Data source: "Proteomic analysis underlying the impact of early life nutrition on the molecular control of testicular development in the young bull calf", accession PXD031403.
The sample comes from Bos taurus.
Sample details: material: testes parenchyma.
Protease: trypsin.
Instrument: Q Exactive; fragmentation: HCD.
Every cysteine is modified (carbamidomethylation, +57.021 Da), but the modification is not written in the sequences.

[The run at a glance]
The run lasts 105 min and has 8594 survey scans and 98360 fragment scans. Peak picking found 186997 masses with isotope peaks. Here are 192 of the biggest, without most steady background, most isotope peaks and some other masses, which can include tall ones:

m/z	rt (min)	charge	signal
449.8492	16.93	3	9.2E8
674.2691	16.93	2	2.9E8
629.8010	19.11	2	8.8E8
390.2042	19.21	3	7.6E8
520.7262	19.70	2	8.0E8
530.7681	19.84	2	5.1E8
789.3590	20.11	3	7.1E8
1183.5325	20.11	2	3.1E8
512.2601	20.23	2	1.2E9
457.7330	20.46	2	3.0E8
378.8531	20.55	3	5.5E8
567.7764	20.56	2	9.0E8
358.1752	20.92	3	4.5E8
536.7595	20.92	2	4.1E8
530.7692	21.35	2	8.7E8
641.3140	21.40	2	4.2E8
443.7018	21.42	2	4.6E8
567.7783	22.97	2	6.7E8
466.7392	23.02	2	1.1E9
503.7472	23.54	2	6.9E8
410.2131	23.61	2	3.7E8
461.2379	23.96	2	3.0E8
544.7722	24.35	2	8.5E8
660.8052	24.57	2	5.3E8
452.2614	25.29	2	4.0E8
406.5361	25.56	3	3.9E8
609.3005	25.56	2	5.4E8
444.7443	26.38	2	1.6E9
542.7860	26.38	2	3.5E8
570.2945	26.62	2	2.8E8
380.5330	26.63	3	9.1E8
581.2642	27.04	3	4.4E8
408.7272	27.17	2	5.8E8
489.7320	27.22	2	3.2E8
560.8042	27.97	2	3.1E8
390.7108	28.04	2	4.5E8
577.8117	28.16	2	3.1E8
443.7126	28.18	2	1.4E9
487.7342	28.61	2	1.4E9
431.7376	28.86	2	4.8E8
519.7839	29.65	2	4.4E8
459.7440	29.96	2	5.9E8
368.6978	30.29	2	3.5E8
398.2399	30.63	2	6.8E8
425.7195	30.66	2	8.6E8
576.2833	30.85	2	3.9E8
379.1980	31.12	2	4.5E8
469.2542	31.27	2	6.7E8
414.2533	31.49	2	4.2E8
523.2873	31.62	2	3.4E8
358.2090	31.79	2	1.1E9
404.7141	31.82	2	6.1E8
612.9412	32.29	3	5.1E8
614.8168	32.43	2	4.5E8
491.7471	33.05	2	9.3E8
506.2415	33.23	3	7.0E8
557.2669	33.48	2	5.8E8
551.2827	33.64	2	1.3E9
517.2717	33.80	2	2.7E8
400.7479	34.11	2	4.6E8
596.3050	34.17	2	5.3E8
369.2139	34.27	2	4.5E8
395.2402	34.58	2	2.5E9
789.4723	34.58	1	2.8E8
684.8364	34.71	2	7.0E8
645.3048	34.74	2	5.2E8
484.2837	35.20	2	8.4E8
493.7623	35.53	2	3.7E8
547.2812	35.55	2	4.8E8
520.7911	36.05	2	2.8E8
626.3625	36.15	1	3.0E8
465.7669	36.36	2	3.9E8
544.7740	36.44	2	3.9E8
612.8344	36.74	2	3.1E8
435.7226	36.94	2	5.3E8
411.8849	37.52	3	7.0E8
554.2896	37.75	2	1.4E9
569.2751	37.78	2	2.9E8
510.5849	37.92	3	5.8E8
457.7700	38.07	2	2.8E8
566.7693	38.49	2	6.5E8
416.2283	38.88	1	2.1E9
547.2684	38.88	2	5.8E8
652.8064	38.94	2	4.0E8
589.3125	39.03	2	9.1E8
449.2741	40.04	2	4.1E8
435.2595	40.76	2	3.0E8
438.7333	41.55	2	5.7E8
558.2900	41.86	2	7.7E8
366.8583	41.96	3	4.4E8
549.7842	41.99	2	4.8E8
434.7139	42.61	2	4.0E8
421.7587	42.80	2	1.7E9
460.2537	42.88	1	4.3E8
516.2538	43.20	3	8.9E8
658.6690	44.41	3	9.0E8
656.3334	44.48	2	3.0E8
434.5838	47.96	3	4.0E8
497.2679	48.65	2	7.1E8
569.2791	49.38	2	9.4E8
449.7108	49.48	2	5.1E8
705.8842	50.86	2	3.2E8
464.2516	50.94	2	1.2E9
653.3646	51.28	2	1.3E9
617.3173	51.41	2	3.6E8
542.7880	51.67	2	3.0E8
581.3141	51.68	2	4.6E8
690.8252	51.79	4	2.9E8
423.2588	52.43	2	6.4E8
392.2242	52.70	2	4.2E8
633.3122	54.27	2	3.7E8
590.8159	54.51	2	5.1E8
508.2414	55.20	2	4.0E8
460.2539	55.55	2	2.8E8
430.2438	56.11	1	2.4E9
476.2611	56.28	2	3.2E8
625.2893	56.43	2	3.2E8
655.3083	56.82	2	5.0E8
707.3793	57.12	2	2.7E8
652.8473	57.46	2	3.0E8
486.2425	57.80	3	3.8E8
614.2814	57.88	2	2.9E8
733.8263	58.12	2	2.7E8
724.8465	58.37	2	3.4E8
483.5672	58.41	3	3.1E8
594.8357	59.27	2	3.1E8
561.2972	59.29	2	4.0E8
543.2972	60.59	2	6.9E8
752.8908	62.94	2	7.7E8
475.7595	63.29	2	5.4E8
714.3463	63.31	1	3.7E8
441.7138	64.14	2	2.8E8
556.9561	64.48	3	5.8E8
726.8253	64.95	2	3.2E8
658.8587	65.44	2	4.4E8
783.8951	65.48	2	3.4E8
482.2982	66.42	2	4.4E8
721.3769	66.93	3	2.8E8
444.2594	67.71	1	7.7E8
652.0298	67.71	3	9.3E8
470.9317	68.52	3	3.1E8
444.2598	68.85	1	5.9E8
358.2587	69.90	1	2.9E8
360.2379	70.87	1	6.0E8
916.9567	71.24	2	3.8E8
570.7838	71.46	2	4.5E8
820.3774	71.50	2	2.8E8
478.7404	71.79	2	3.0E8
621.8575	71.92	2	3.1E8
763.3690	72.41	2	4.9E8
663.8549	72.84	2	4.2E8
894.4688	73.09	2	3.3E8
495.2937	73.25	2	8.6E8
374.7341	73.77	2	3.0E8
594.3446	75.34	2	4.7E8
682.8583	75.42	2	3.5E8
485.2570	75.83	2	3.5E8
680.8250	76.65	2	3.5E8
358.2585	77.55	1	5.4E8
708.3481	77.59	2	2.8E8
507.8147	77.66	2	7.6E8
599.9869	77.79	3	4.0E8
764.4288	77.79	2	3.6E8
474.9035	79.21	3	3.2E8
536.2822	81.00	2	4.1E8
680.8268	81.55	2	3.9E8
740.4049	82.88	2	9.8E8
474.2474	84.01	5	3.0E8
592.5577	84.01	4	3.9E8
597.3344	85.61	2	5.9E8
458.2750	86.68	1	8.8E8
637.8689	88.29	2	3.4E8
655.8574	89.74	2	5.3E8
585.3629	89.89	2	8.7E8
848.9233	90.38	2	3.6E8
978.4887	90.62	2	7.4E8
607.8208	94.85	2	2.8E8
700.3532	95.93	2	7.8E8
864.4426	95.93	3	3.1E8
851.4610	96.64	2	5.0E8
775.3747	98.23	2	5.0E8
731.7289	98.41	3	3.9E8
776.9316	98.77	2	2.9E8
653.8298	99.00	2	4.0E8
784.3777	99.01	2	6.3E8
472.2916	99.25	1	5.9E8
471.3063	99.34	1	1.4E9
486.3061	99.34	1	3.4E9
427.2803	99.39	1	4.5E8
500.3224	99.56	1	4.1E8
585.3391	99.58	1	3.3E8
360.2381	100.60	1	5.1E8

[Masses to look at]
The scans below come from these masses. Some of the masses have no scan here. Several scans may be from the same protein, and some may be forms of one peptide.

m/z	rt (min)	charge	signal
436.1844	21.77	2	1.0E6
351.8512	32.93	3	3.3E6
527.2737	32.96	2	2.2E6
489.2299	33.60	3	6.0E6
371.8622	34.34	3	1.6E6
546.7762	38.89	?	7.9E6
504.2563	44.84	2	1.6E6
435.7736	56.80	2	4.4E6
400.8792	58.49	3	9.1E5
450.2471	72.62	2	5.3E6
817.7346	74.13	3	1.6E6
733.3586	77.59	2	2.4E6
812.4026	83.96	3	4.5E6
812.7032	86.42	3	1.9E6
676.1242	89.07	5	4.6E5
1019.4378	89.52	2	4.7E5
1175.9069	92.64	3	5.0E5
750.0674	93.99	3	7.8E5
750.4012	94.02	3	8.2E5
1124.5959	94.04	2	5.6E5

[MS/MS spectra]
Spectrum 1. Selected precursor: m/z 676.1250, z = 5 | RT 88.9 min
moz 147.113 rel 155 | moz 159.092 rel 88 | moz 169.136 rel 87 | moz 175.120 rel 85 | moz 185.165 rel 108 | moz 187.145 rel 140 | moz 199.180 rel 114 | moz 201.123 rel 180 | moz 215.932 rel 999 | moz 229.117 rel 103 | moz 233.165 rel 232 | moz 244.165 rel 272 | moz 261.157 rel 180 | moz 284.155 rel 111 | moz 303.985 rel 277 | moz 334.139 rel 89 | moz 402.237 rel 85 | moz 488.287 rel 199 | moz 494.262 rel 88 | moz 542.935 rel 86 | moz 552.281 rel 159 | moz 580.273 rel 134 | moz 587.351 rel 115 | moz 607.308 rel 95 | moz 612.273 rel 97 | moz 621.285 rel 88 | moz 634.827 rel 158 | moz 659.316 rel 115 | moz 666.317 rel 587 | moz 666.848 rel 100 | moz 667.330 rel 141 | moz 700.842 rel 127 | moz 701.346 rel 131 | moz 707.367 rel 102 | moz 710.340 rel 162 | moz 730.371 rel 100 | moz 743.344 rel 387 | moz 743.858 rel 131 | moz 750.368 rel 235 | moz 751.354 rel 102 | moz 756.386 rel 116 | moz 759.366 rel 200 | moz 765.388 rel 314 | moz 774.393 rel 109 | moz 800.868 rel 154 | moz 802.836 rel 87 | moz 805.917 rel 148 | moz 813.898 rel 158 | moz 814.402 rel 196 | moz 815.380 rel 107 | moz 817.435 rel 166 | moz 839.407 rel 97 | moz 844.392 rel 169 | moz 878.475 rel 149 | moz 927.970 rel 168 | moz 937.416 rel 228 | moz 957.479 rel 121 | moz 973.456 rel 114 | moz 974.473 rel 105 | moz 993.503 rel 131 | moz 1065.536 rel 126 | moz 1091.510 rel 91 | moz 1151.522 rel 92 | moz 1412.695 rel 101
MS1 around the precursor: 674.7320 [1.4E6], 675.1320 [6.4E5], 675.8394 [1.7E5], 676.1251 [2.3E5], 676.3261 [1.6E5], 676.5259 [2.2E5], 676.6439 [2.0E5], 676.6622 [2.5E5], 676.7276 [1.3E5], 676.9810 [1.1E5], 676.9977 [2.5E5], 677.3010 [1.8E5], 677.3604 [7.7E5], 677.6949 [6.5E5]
Leading candidate: FLEDQIAHHPETVPSEDYYAYHFVPFPK [fairly high, 90%]
Explained peaks: 147.113 y1 | 233.165 a2 | 244.165 y2 | 261.157 b2 | 488.287 y4 | 587.351 y5 | 634.827 y10(2+) | 659.316 b11(2+) | 700.842 b12-H2O(2+) | 701.346 b12-H2O(2+) iso1 | 750.368 b13-H2O(2+) | 759.366 b13(2+) | 973.456 b17(2+) | 1091.510 b9

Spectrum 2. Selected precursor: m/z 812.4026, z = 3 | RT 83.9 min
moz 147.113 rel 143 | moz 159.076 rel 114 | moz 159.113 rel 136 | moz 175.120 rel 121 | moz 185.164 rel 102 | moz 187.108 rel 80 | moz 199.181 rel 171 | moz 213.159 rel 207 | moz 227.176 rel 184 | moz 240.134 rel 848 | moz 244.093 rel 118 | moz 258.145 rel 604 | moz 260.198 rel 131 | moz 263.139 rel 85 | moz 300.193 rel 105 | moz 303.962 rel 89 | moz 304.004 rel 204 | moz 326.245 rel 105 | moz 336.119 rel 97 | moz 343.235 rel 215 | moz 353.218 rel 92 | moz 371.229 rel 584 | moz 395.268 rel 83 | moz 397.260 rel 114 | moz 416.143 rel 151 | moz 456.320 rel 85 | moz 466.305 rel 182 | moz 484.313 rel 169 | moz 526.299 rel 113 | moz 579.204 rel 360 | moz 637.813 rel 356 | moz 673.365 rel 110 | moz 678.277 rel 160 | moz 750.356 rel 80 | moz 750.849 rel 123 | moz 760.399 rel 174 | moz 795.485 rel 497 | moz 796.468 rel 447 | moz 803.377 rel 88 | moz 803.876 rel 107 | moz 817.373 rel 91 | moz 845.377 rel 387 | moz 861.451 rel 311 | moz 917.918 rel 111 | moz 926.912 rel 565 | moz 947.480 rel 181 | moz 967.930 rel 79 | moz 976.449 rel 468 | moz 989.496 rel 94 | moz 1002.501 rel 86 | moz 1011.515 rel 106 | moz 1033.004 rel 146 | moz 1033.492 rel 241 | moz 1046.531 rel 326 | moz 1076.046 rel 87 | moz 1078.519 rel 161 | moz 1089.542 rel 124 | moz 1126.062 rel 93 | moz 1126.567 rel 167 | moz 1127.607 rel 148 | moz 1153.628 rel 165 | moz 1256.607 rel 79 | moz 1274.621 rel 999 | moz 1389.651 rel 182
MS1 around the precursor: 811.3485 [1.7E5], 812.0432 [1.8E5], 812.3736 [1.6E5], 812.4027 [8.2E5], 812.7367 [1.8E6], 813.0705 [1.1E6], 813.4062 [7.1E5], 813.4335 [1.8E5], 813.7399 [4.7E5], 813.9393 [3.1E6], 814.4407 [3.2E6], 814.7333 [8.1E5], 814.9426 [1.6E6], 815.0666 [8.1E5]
Leading candidate: ASVLIVYGDQDPMGQTSFEHLK [high, 99%]
Explained peaks: 147.113 y1 | 159.076 b2 | 159.113 int(SV-CO) | 185.164 int(VL-CO) | 187.108 int(SV) | 199.181 int(LI-CO) | 213.159 int(VL) | 227.176 int(LI) | 240.134 b3-H2O | 244.093 int(DQ) | 258.145 b3 | 260.198 y2 | 263.139 int(VY) | 300.193 int(SVL) | 326.245 int(VLI) | 336.119 int(YGD) | 343.235 a4 | 353.218 b4-H2O | 371.229 b4 | 397.260 y3 | 416.143 int(GDQD) | 456.320 a5 | 466.305 b5-H2O | 484.313 b5 | 526.299 y4 | 637.813 y11(2+) | 673.365 y5 | 750.356 y13-H2O(2+) | 750.849 y13-NH3(2+) | 760.399 y6 | 845.377 y15(2+) | 861.451 y7 | 917.918 y16-H2O(2+) | 926.912 y16(2+) | 967.930 y17-NH3(2+) | 976.449 y17(2+) | 989.496 y8 | 1033.004 y18(2+) | 1089.542 y19(2+) | 1256.607 y11-H2O | 1274.621 y11 | 1389.651 b13

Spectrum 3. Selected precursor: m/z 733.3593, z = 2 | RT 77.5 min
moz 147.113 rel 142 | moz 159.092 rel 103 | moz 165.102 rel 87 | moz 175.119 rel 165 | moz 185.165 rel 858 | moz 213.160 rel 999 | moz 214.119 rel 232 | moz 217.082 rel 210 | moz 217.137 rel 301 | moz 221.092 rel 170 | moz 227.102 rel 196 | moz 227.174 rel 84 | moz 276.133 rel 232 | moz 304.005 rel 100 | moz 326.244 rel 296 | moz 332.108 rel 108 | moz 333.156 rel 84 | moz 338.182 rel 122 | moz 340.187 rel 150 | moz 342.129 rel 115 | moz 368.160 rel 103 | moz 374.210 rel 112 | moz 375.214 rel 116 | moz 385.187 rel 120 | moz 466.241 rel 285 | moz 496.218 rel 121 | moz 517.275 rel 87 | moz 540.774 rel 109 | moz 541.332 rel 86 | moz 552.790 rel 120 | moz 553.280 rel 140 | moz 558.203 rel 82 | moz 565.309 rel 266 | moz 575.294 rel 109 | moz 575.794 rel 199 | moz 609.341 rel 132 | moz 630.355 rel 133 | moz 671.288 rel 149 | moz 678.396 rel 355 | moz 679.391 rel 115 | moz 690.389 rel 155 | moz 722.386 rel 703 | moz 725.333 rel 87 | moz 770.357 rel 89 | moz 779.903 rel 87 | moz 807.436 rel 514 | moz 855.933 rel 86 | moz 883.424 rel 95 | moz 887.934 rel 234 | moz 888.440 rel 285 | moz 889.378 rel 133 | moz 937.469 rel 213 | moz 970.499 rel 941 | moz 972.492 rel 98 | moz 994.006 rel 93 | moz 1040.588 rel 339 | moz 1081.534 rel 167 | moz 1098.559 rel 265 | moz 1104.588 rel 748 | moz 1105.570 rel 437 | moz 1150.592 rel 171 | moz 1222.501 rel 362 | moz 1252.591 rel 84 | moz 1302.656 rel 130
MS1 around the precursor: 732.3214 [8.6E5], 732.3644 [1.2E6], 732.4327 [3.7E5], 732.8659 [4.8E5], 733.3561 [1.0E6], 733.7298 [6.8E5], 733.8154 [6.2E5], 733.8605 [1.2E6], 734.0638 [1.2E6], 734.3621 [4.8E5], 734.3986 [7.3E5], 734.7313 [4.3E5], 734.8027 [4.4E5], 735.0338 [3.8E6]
Leading candidate: YGFQYELVQYR [high, 99%]
Explained peaks: 175.119 y1 | 221.092 b2 | 333.156 int(GFQ) | 338.182 y2 | 368.160 b3 | 466.241 y3 | 496.218 b4 | 540.774 y8-H2O(2+) | 565.309 y4 | 678.396 y5 | 807.436 y6 | 970.499 y7 | 1081.534 y8-NH3 | 1098.559 y8 | 1302.656 y10

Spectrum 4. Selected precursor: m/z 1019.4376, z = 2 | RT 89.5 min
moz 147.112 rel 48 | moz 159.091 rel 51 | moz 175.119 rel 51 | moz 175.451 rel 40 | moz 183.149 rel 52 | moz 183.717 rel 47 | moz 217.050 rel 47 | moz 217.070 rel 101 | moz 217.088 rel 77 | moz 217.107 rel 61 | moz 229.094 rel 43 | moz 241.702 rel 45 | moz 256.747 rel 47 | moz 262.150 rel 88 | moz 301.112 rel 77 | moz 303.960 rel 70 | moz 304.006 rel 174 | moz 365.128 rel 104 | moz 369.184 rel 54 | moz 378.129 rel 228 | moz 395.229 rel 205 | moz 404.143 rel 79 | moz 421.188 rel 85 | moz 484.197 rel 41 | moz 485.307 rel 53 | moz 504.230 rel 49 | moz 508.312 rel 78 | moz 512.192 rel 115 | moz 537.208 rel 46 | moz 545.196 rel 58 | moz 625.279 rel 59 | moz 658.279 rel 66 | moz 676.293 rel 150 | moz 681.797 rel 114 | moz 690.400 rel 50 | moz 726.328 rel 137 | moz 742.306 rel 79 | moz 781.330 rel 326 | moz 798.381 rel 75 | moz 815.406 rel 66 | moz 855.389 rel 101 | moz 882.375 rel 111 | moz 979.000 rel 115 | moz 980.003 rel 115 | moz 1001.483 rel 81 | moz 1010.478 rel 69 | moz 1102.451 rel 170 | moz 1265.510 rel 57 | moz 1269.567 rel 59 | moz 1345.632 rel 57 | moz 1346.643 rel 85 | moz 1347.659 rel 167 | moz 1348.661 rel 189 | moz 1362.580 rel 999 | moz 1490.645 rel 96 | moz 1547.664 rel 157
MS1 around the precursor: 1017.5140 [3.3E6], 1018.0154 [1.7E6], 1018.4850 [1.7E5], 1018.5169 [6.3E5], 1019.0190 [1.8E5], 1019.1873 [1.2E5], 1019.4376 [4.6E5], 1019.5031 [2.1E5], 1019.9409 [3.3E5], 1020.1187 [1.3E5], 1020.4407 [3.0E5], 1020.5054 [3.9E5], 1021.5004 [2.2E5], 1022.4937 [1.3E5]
Leading candidate: DFDLGGAPYGYTPFCDSR [high, 99%]
Explained peaks: 175.119 y1 | 262.150 y2 | 378.129 b3 | 537.208 y4 | 658.279 b7-H2O | 676.293 b7 | 681.797 y11(2+) | 781.330 y6 | 882.375 y7 | 1102.451 y9 | 1265.510 y10 | 1362.580 y11 | 1490.645 y13 | 1547.664 y14

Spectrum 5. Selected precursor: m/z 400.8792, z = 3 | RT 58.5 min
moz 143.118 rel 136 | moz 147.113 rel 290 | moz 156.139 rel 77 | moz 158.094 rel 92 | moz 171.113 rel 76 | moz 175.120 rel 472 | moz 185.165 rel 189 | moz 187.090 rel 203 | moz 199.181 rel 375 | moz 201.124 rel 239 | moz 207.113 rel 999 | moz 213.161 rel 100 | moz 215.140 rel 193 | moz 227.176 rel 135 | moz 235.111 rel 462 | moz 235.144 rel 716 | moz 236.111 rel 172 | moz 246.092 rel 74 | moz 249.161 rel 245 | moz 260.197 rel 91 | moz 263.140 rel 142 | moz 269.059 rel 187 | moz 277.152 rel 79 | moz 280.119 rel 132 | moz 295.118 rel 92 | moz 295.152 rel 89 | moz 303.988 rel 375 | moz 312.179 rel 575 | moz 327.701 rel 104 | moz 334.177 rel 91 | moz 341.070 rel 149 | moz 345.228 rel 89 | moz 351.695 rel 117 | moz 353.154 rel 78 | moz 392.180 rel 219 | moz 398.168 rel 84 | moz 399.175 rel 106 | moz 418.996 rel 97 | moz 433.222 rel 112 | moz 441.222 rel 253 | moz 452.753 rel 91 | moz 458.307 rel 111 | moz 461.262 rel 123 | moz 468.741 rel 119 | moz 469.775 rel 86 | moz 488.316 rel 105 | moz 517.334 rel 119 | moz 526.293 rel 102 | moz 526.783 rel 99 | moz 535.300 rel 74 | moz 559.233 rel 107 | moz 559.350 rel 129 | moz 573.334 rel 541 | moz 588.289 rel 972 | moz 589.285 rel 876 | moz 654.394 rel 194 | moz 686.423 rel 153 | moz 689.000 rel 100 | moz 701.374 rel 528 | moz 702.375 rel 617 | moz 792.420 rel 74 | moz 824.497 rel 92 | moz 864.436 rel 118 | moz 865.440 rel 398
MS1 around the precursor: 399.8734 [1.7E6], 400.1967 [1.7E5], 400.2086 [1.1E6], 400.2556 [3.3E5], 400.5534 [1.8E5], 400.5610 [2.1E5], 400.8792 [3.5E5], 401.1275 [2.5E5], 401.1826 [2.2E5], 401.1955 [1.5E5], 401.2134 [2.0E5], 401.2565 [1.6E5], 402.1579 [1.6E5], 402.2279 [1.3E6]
Leading candidate: MMNGLHSLGLK [fairly high, 90%]
Explained peaks: 147.113 y1 | 260.197 y2 | 327.701 y6(2+) | 461.262 y9-NH3(2+) | 469.775 y9(2+) | 517.334 y5 | 526.293 y10-H2O(2+) | 526.783 y10-NH3(2+) | 535.300 y10(2+) | 654.394 y6 | 824.497 y8
Apparently also in the isolation window: VYAYIFEHR/3 at m/z 399.87, with 175.120 y1 | 263.140 b2 | 312.179 y2 | 334.177 b3 | 441.222 y3 | 588.289 y4 | 701.374 y5 | 864.436 y6

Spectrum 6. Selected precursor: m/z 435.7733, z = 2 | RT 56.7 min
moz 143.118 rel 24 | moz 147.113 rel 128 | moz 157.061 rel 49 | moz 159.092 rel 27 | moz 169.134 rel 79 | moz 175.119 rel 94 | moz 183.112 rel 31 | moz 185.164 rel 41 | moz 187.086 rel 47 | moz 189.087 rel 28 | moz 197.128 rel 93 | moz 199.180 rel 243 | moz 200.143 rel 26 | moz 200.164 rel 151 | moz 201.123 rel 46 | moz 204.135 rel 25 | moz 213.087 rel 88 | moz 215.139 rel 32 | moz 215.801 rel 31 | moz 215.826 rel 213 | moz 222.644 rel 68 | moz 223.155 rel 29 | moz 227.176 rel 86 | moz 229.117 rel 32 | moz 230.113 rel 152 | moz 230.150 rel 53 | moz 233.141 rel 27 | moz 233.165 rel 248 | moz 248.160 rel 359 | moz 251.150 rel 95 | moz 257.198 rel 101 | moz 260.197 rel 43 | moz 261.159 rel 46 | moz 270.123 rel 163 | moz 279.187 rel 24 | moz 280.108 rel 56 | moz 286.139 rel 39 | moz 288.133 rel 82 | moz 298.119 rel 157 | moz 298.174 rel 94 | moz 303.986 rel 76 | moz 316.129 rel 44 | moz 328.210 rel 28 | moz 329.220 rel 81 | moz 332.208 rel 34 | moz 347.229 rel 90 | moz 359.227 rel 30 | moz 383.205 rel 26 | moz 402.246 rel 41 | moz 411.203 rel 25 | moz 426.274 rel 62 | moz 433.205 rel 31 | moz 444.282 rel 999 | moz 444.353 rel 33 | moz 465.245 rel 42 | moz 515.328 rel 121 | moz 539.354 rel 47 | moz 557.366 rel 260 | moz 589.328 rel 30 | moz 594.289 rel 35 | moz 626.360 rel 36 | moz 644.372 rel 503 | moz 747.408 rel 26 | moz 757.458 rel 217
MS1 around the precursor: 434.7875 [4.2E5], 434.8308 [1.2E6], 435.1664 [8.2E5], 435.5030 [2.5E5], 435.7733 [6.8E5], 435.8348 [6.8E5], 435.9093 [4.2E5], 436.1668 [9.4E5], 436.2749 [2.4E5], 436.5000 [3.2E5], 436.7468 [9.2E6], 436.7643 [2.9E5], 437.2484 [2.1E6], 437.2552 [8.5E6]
Leading candidate: ILEIQVR [high, 99%]
Explained peaks: 175.119 y1 | 199.180 a2 | 227.176 b2 | 402.246 y3 | 515.328 y4 | 626.360 y5-H2O | 644.372 y5 | 757.458 y6

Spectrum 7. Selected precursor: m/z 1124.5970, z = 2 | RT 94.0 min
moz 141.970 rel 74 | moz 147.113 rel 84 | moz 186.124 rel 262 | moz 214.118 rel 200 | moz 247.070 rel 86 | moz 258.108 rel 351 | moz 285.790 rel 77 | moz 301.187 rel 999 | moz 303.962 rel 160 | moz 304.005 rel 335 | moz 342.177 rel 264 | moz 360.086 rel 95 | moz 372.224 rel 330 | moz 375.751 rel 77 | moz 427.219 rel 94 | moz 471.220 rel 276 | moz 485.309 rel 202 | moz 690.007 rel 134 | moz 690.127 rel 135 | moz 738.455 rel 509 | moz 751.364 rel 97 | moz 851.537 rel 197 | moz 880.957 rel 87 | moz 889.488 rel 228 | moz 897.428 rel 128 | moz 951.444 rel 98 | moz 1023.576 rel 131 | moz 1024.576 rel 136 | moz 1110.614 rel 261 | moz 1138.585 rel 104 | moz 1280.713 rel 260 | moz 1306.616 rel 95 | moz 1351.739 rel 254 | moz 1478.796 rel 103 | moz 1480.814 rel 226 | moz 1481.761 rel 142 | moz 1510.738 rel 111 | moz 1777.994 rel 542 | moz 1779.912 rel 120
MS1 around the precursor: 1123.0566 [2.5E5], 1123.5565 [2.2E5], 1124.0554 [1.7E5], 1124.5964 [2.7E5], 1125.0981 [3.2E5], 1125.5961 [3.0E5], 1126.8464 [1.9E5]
Leading candidate: NVQEPSLEAGLSGDLPGVLAPGK [high, 99%]
Explained peaks: 147.113 y1 | 186.124 a2 | 214.118 b2 | 258.108 int(QE) | 301.187 y3 | 342.177 b3 | 372.224 y4 | 427.219 int(EPSL) | 471.220 b4 | 485.309 y5 | 738.455 y8 | 751.364 b7-NH3 | 851.537 y9 | 889.488 y19(2+) | 897.428 b8 | 951.444 b9-NH3 | 1023.576 y11 | 1024.576 y11 iso1 | 1110.614 y12 | 1138.585 b11 | 1280.713 y14 | 1351.739 y15 | 1480.814 y16 | 1510.738 b15

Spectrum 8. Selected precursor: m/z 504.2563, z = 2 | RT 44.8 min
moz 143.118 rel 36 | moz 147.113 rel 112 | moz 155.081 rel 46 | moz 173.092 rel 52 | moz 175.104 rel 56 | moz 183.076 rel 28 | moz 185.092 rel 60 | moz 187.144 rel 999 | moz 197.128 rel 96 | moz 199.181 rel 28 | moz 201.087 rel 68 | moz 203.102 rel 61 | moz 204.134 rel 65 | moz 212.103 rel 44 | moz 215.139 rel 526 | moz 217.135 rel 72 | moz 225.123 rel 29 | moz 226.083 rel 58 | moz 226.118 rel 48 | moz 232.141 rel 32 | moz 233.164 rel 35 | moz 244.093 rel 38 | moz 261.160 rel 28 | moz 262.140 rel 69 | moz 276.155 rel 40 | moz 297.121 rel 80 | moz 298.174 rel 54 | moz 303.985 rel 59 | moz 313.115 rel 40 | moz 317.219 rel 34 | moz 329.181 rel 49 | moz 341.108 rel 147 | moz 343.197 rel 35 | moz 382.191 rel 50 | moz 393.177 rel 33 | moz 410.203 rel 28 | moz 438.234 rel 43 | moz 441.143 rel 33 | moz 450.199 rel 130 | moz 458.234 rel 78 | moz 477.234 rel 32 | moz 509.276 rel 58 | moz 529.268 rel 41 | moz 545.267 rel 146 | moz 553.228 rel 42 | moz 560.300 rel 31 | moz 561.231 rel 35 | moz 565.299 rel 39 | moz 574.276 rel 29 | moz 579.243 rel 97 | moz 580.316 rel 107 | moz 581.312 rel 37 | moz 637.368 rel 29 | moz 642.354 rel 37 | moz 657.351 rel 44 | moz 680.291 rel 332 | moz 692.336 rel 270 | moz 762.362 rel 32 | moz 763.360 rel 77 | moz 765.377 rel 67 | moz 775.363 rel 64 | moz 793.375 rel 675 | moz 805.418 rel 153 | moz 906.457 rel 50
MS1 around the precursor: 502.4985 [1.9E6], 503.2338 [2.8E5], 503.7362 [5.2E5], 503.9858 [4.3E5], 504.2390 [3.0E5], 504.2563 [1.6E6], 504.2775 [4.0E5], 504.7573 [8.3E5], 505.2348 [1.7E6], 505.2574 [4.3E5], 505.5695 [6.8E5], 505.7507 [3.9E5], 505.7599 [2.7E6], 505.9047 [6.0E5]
Leading candidate: TLLTEGMDK [high, 99%]
Explained peaks: 147.113 y1 | 187.144 a2 | 197.128 b2-H2O | 215.139 b2 | 262.140 y2 | 393.177 y3 | 450.199 y4 | 561.231 y5-H2O | 579.243 y5 | 680.291 y6 | 775.363 y7-H2O | 793.375 y7 | 906.457 y8

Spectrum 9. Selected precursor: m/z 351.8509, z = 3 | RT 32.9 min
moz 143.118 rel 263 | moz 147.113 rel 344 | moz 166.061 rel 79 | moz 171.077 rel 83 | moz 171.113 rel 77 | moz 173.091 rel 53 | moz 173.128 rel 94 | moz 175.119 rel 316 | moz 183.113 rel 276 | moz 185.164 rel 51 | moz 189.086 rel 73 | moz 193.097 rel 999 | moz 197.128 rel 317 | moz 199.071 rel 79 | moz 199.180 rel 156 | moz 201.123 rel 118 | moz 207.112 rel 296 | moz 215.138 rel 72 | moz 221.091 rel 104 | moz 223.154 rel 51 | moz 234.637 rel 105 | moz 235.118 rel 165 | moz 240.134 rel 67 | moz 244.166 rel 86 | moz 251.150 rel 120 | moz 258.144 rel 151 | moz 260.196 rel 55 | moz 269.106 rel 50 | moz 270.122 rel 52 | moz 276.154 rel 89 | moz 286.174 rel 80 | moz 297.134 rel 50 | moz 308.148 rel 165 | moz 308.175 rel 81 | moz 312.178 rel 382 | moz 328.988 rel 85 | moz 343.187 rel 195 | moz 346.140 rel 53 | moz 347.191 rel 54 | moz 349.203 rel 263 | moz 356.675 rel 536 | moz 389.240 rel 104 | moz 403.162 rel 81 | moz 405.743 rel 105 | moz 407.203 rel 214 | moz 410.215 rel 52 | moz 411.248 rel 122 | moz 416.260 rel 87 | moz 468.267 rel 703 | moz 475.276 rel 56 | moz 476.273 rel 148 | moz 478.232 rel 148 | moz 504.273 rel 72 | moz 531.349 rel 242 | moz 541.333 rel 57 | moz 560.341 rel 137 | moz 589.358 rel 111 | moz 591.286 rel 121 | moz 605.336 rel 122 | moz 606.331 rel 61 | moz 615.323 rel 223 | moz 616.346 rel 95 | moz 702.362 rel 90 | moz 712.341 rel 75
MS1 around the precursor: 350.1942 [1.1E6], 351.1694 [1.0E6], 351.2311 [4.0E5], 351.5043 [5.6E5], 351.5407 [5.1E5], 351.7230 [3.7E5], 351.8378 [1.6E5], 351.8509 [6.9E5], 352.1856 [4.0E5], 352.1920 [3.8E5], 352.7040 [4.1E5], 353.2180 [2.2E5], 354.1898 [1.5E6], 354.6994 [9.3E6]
Leading candidate: EVIPHMAEK [high, 99%]
Explained peaks: 147.113 y1 | 201.123 a2 | 258.144 y2-H2O | 276.154 y2 | 308.148 y5(2+) | 347.191 y3 | 356.675 y6(2+) | 478.232 y4 | 712.341 y6

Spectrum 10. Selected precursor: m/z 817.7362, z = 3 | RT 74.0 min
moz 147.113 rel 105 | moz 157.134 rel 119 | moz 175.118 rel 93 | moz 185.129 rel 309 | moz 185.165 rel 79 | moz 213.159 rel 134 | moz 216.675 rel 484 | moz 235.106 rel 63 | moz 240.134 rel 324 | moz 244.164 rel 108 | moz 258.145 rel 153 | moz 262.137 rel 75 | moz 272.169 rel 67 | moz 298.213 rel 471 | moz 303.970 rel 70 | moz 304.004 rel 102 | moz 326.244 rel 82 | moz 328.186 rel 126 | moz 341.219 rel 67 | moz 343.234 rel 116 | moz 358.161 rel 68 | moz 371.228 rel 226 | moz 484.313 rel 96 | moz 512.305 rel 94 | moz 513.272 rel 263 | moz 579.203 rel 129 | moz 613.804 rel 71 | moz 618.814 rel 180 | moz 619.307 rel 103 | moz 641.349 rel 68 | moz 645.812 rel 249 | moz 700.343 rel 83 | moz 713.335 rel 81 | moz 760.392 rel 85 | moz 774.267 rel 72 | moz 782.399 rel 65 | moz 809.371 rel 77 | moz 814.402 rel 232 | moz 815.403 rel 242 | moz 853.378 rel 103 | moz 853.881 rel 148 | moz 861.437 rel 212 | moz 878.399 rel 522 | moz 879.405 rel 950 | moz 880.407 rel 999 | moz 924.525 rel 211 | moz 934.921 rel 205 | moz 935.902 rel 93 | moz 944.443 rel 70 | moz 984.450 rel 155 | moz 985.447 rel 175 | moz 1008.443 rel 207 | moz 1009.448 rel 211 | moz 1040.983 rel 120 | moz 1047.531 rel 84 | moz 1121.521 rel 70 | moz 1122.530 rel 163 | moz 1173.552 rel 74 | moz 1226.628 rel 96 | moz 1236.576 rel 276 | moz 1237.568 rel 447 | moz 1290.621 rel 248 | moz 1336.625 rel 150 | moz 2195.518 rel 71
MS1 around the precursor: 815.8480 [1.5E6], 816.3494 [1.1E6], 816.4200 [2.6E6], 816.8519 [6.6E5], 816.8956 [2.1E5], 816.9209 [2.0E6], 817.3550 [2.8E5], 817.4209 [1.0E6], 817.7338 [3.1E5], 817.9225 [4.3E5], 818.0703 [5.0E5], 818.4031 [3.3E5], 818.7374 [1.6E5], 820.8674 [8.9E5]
Relative to scan 2, the neutral mass is about 16.00 Da heavier. Shared peaks include scan 2's b3, b4, b5, y1, y6 and y7. Shifted by that mass, divided by the ion's charge: that scan's y11 to 1290.621, y11(2+) to 645.812, y15(2+) to 853.378, y16(2+) to 934.921, y17(2+) to 984.450.
Leading candidate: ASVLIVYGDQDPM(+15.99)GQTSFEHLK [fairly high, 90%]
Explained peaks: 147.113 y1 | 240.134 b3-H2O | 258.145 b3 | 326.244 int(VLI) | 328.186 y5-H2O(2+) | 343.234 a4 | 371.228 b4 | 484.313 b5 | 645.812 y11(2+) | 760.392 y6 | 853.378 y15(2+) | 853.881 y15(2+) iso1 | 861.437 y7 | 934.921 y16(2+) | 984.450 y17(2+) | 1040.983 y18(2+) | 1290.621 y11

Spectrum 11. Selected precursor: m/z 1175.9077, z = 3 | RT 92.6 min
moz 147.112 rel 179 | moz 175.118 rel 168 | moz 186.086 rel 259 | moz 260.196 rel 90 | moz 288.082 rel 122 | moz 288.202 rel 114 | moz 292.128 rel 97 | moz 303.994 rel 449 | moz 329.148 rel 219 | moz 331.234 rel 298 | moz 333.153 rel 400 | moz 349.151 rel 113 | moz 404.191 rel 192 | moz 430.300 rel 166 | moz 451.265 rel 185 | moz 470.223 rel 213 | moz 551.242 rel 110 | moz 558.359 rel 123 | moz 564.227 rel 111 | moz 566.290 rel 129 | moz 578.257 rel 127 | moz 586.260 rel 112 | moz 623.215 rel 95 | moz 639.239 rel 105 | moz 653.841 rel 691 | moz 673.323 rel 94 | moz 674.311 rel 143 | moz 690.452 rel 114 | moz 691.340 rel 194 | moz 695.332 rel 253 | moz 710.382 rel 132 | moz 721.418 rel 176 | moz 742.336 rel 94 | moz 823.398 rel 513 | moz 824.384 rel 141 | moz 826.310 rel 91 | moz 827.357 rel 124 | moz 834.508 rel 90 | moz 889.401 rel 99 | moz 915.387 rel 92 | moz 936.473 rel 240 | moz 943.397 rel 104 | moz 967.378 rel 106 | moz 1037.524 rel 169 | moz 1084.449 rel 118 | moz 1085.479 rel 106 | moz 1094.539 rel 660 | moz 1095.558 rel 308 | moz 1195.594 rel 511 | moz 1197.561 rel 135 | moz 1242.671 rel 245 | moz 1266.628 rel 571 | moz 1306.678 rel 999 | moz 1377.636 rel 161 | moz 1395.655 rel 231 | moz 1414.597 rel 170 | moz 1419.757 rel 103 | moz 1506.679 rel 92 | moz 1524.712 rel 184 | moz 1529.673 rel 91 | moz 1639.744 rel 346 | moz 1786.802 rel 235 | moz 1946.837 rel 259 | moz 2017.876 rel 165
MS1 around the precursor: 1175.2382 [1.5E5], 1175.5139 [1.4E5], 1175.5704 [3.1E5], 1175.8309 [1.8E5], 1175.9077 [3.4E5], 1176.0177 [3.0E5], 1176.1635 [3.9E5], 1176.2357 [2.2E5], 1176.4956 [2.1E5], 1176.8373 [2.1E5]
Leading candidate: GQYQTLSQDPNSLSNLDQDLPNNM(+15.99)IYQVAIK at M+2 [medium, 75%] or GQYQTLSQDPNSLSNLDQDLP(+15.99)NNMIYQVAIK at M+2 [very low, 10%]
Same sequence; the site is what is uncertain.
Explained peaks (best match): 147.112 y1 | 186.086 b2 | 260.196 y2 | 331.234 y3 | 349.151 b3 | 430.300 y4 | 558.359 y5 | 578.257 b5 | 586.260 int(PNNM(+15.99)I) | 653.841 y11(2+) | 673.323 b6-H2O | 674.311 b6-NH3 | 691.340 b6 | 710.382 y12(2+) | 721.418 y6 | 834.508 y7 | 889.401 b8-NH3 | 1037.524 y18-H2O(2+) | 1094.539 y19-NH3(2+) | 1306.678 y11 | 1419.757 y12

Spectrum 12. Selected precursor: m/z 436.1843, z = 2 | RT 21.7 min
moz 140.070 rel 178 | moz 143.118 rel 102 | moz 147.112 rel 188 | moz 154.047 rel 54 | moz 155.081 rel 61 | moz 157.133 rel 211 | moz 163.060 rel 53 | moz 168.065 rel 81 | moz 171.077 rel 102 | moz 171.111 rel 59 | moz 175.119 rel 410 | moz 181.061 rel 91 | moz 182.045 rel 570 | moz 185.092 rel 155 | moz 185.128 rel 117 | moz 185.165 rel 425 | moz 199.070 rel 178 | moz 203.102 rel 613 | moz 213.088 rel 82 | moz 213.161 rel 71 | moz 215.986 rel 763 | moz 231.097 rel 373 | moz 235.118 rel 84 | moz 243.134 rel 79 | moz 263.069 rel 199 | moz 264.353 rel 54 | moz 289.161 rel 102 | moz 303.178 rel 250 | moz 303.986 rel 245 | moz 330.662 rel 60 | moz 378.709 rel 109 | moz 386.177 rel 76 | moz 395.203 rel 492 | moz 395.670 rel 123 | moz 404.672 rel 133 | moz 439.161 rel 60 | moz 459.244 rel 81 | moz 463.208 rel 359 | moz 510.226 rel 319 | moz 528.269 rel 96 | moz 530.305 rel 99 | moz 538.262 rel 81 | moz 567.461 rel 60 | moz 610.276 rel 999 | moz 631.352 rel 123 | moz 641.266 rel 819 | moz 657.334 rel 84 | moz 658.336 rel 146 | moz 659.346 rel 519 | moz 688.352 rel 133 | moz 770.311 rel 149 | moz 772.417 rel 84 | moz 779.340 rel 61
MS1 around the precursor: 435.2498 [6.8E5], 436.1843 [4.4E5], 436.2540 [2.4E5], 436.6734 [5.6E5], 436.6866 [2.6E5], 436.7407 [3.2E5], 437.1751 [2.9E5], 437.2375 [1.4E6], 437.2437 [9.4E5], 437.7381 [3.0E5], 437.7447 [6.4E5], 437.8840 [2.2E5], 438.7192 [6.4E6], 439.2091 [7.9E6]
Leading candidate: TEMDGYR [high, 98%]
Explained peaks: 175.119 y1 | 203.102 a2 | 213.088 b2-H2O | 231.097 b2 | 395.203 y3 | 510.226 y4 | 641.266 y5 | 770.311 y6

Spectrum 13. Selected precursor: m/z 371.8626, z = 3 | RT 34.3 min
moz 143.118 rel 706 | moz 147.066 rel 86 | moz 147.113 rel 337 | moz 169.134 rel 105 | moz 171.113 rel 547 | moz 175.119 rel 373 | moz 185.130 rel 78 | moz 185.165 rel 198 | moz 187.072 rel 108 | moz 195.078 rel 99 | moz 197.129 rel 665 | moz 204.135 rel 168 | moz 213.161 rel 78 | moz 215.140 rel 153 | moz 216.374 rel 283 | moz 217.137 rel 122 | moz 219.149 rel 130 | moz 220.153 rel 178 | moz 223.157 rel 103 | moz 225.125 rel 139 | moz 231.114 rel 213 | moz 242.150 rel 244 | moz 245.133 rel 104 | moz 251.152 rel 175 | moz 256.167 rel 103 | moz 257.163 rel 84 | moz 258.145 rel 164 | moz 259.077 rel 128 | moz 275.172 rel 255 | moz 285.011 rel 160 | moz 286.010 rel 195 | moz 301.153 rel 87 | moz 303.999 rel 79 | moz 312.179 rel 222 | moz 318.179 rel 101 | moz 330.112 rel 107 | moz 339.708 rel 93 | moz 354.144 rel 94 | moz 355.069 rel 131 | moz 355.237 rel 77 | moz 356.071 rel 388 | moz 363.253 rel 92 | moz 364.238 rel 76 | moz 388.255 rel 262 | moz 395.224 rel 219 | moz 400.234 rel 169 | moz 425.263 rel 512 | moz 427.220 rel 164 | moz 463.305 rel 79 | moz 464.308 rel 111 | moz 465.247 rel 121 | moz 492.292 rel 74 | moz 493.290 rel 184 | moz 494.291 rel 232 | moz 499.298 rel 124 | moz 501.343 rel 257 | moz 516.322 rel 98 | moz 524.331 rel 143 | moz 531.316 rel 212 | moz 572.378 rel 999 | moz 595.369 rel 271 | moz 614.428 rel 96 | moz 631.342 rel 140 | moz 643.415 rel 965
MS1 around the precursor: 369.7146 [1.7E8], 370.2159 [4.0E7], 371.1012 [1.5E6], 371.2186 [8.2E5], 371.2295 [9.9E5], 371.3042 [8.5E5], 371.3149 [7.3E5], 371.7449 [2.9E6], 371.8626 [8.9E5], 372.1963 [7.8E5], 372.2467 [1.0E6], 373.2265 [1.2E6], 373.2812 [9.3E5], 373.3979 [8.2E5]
Leading candidate: ELEM(+15.99)AVLHR [fairly high, 90%]
Explained peaks: 175.119 y1 | 215.140 a2 | 225.125 b2-H2O | 312.179 y2 | 425.263 y3 | 427.220 y7-H2O(2+) | 524.331 y4 | 595.369 y5
Apparently also in the isolation window: VAALLQK/2 at m/z 371.74, with 147.113 y1 | 171.113 b2 | 242.150 b3 | 275.172 y2 | 355.237 b4 | 388.255 y3 | 501.343 y4 | 572.378 y5 | 643.415 y6

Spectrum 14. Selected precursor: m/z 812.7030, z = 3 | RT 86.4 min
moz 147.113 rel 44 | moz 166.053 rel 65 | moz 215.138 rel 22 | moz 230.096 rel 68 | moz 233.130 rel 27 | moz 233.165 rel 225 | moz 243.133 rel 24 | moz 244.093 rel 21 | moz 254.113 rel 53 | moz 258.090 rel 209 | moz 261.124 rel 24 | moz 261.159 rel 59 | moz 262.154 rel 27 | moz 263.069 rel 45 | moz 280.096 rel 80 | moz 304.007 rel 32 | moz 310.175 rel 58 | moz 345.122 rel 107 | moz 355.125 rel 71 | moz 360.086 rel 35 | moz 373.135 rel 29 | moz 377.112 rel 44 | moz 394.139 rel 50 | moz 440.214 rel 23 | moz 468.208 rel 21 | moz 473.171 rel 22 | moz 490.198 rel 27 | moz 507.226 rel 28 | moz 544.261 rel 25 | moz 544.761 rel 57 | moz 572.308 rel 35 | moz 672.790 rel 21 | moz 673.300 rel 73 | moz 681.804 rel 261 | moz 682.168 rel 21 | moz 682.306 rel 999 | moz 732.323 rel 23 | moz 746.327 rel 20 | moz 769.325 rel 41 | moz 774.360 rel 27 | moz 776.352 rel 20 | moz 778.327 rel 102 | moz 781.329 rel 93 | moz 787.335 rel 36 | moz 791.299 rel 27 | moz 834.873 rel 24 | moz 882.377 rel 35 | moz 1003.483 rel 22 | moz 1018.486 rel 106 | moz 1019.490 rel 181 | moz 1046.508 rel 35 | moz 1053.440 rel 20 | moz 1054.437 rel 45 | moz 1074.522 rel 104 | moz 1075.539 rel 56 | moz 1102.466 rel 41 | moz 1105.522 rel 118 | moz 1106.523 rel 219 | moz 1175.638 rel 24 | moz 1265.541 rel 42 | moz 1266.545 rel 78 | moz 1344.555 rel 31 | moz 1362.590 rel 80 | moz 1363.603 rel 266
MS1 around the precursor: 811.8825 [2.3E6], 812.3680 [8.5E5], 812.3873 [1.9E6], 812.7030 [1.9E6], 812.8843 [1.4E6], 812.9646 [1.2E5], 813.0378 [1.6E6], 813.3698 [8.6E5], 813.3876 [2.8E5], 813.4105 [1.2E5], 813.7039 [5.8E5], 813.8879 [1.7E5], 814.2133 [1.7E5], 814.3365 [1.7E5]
Against scan 4, the neutral mass is about 398.23 Da heavier. The peaks in common include scan 4's y2, y6, y7, y9, y11 and y11(2+). Moved by the same mass: that scan's b3 to 776.352 (b6 here), b7 to 1074.522 (b10 here).
Leading candidate: ELRDFDLGGAPYGYTPFCDSR [fairly high, 90%]
Explained peaks: 215.138 a2 | 243.133 b2 | 262.154 y2 | 672.790 y11-H2O(2+) | 681.804 y11(2+) | 776.352 b6 | 781.329 y6 | 882.377 y7 | 1003.483 b9 | 1074.522 b10 | 1102.466 y9 | 1265.541 y10 | 1344.555 y11-H2O | 1362.590 y11

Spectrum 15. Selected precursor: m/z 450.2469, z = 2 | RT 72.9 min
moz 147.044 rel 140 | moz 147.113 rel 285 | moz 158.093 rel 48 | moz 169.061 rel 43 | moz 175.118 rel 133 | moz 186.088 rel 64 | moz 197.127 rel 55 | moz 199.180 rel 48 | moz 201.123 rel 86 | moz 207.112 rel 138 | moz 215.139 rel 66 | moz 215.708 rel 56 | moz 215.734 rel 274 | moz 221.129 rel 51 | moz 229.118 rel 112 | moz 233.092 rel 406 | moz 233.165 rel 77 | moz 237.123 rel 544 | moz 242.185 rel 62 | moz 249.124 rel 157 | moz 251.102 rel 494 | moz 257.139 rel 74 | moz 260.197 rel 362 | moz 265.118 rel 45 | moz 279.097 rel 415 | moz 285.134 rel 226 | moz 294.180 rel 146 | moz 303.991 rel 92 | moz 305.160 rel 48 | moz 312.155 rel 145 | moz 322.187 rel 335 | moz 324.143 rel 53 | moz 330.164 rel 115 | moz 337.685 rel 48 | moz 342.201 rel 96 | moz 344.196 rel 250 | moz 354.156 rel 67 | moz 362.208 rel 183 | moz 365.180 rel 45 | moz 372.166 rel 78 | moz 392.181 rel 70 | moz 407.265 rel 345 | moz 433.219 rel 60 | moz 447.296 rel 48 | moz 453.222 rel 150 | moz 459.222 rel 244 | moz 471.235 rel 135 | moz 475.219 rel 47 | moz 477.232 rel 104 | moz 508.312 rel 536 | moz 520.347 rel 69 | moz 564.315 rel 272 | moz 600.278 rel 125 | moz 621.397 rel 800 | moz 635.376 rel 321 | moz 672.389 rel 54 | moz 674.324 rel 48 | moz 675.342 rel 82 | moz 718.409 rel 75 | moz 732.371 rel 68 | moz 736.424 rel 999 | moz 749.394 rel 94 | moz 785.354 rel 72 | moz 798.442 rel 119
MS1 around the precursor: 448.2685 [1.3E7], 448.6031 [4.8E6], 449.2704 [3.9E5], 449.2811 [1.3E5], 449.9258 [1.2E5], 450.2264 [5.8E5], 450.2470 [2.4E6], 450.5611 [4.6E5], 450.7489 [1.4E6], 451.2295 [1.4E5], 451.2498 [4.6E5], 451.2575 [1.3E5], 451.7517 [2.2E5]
Leading candidate: YDITFLK [high, 99%]
Explained peaks: 147.113 y1 | 242.185 y2-H2O | 251.102 a2 | 260.197 y2 | 279.097 b2 | 312.155 int(DIT-H2O) | 330.164 int(DIT) | 344.196 int(ITF-H2O) | 362.208 int(ITF) | 392.181 b3 | 407.265 y3 | 475.219 b4-H2O | 477.232 int(DITF) | 508.312 y4 | 621.397 y5 | 718.409 y6-H2O | 736.424 y6
Apparently also in the isolation window: HFSVEGQLEFR/3 at m/z 450.23, with 175.118 y1 | 285.134 b2 | 322.187 y2 | 372.166 b3 | 471.235 b4 | 564.315 y4 | 600.278 b5 | 749.394 y6 | 785.354 b7

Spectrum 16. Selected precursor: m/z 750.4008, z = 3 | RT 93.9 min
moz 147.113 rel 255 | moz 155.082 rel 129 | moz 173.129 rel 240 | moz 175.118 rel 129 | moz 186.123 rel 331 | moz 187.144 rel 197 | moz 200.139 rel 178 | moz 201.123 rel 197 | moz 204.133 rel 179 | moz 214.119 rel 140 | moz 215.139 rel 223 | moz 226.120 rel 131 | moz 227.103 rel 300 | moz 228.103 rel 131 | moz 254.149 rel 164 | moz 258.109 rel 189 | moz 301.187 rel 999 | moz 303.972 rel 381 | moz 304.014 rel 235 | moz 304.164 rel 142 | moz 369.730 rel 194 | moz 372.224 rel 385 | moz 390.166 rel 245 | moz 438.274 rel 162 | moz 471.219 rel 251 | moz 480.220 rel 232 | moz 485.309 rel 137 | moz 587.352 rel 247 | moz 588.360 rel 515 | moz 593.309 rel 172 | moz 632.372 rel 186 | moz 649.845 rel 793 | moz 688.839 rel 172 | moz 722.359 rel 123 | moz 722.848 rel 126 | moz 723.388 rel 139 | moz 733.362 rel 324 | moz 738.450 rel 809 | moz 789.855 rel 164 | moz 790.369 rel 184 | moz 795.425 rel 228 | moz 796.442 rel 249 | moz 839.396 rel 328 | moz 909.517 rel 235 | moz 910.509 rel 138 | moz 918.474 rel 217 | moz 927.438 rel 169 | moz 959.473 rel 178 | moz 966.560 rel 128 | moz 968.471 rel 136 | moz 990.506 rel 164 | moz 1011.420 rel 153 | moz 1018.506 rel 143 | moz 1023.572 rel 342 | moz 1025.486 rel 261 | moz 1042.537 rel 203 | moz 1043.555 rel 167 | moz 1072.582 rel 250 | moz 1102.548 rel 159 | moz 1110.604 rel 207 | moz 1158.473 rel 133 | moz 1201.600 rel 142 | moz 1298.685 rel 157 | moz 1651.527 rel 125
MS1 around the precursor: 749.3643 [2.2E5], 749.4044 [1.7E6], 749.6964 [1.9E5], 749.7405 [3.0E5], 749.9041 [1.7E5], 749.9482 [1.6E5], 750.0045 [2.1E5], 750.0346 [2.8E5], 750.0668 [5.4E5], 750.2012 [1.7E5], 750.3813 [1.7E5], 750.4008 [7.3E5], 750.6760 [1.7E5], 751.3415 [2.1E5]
Leading candidate: NVQEPSLEAGLSGDLPGVLAPGK at M+1 [high, 99%]
Explained peaks: 147.113 y1 | 186.123 a2 | 204.133 y2 | 214.119 b2 | 226.120 int(APG) | 254.149 int(PGV) | 258.109 int(EAG) | 301.187 y3 | 369.730 y8(2+) | 372.224 y4 | 471.219 b4 | 485.309 y5 | 738.450 y8 | 966.560 y10 | 968.471 b9 | 1023.572 y11 | 1025.486 b10 | 1110.604 y12

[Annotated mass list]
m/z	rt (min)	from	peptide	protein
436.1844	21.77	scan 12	TEMDGYR	UGGT2
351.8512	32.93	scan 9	EVIPHMAEK	UGGT2
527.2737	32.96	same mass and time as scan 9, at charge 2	EVIPHMAEK	UGGT2
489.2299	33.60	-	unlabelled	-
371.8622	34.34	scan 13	ELEM(+15.99)AVLHR	UGGT2
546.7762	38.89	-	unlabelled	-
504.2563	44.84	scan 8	TLLTEGMDK	UGGT2
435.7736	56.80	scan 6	ILEIQVR	UGGT2
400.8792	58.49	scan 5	MMNGLHSLGLK	UGGT2
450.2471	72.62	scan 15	YDITFLK	UGGT2
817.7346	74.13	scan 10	ASVLIVYGDQDPM(+15.99)GQTSFEHLK	ABHD14B
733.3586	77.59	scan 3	YGFQYELVQYR	UGGT2
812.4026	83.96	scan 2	ASVLIVYGDQDPMGQTSFEHLK	ABHD14B
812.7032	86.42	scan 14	ELRDFDLGGAPYGYTPFCDSR	UGGT2
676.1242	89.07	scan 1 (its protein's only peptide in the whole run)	FLEDQIAHHPETVPSEDYYAYHFVPFPK	ADPRM (rests on one peptide)
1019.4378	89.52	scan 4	DFDLGGAPYGYTPFCDSR	UGGT2
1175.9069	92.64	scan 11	GQYQTLSQDPNSLSNLDQDLPNNM(+15.99)IYQVAIK at M+2 (site uncertain)	UGGT2
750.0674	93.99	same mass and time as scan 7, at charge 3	NVQEPSLEAGLSGDLPGVLAPGK	GRAMD1B
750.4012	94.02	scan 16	NVQEPSLEAGLSGDLPGVLAPGK at M+1	GRAMD1B
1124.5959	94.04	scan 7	NVQEPSLEAGLSGDLPGVLAPGK	GRAMD1B

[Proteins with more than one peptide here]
- Scans 3, 4, 5, 6, 8, 9, 11, 12, 13, 14 and 15: 11 peptides of UDP-glucose ceramide glucosyltransferase-like 1 (UGGT2, A0AAA9RVW3). These scans cover residues 404-414, 634-642, 827-835, 939-945, 1176-1182, 1277-1296, 1345-1372 and 1412-1442 of its 1517 residues.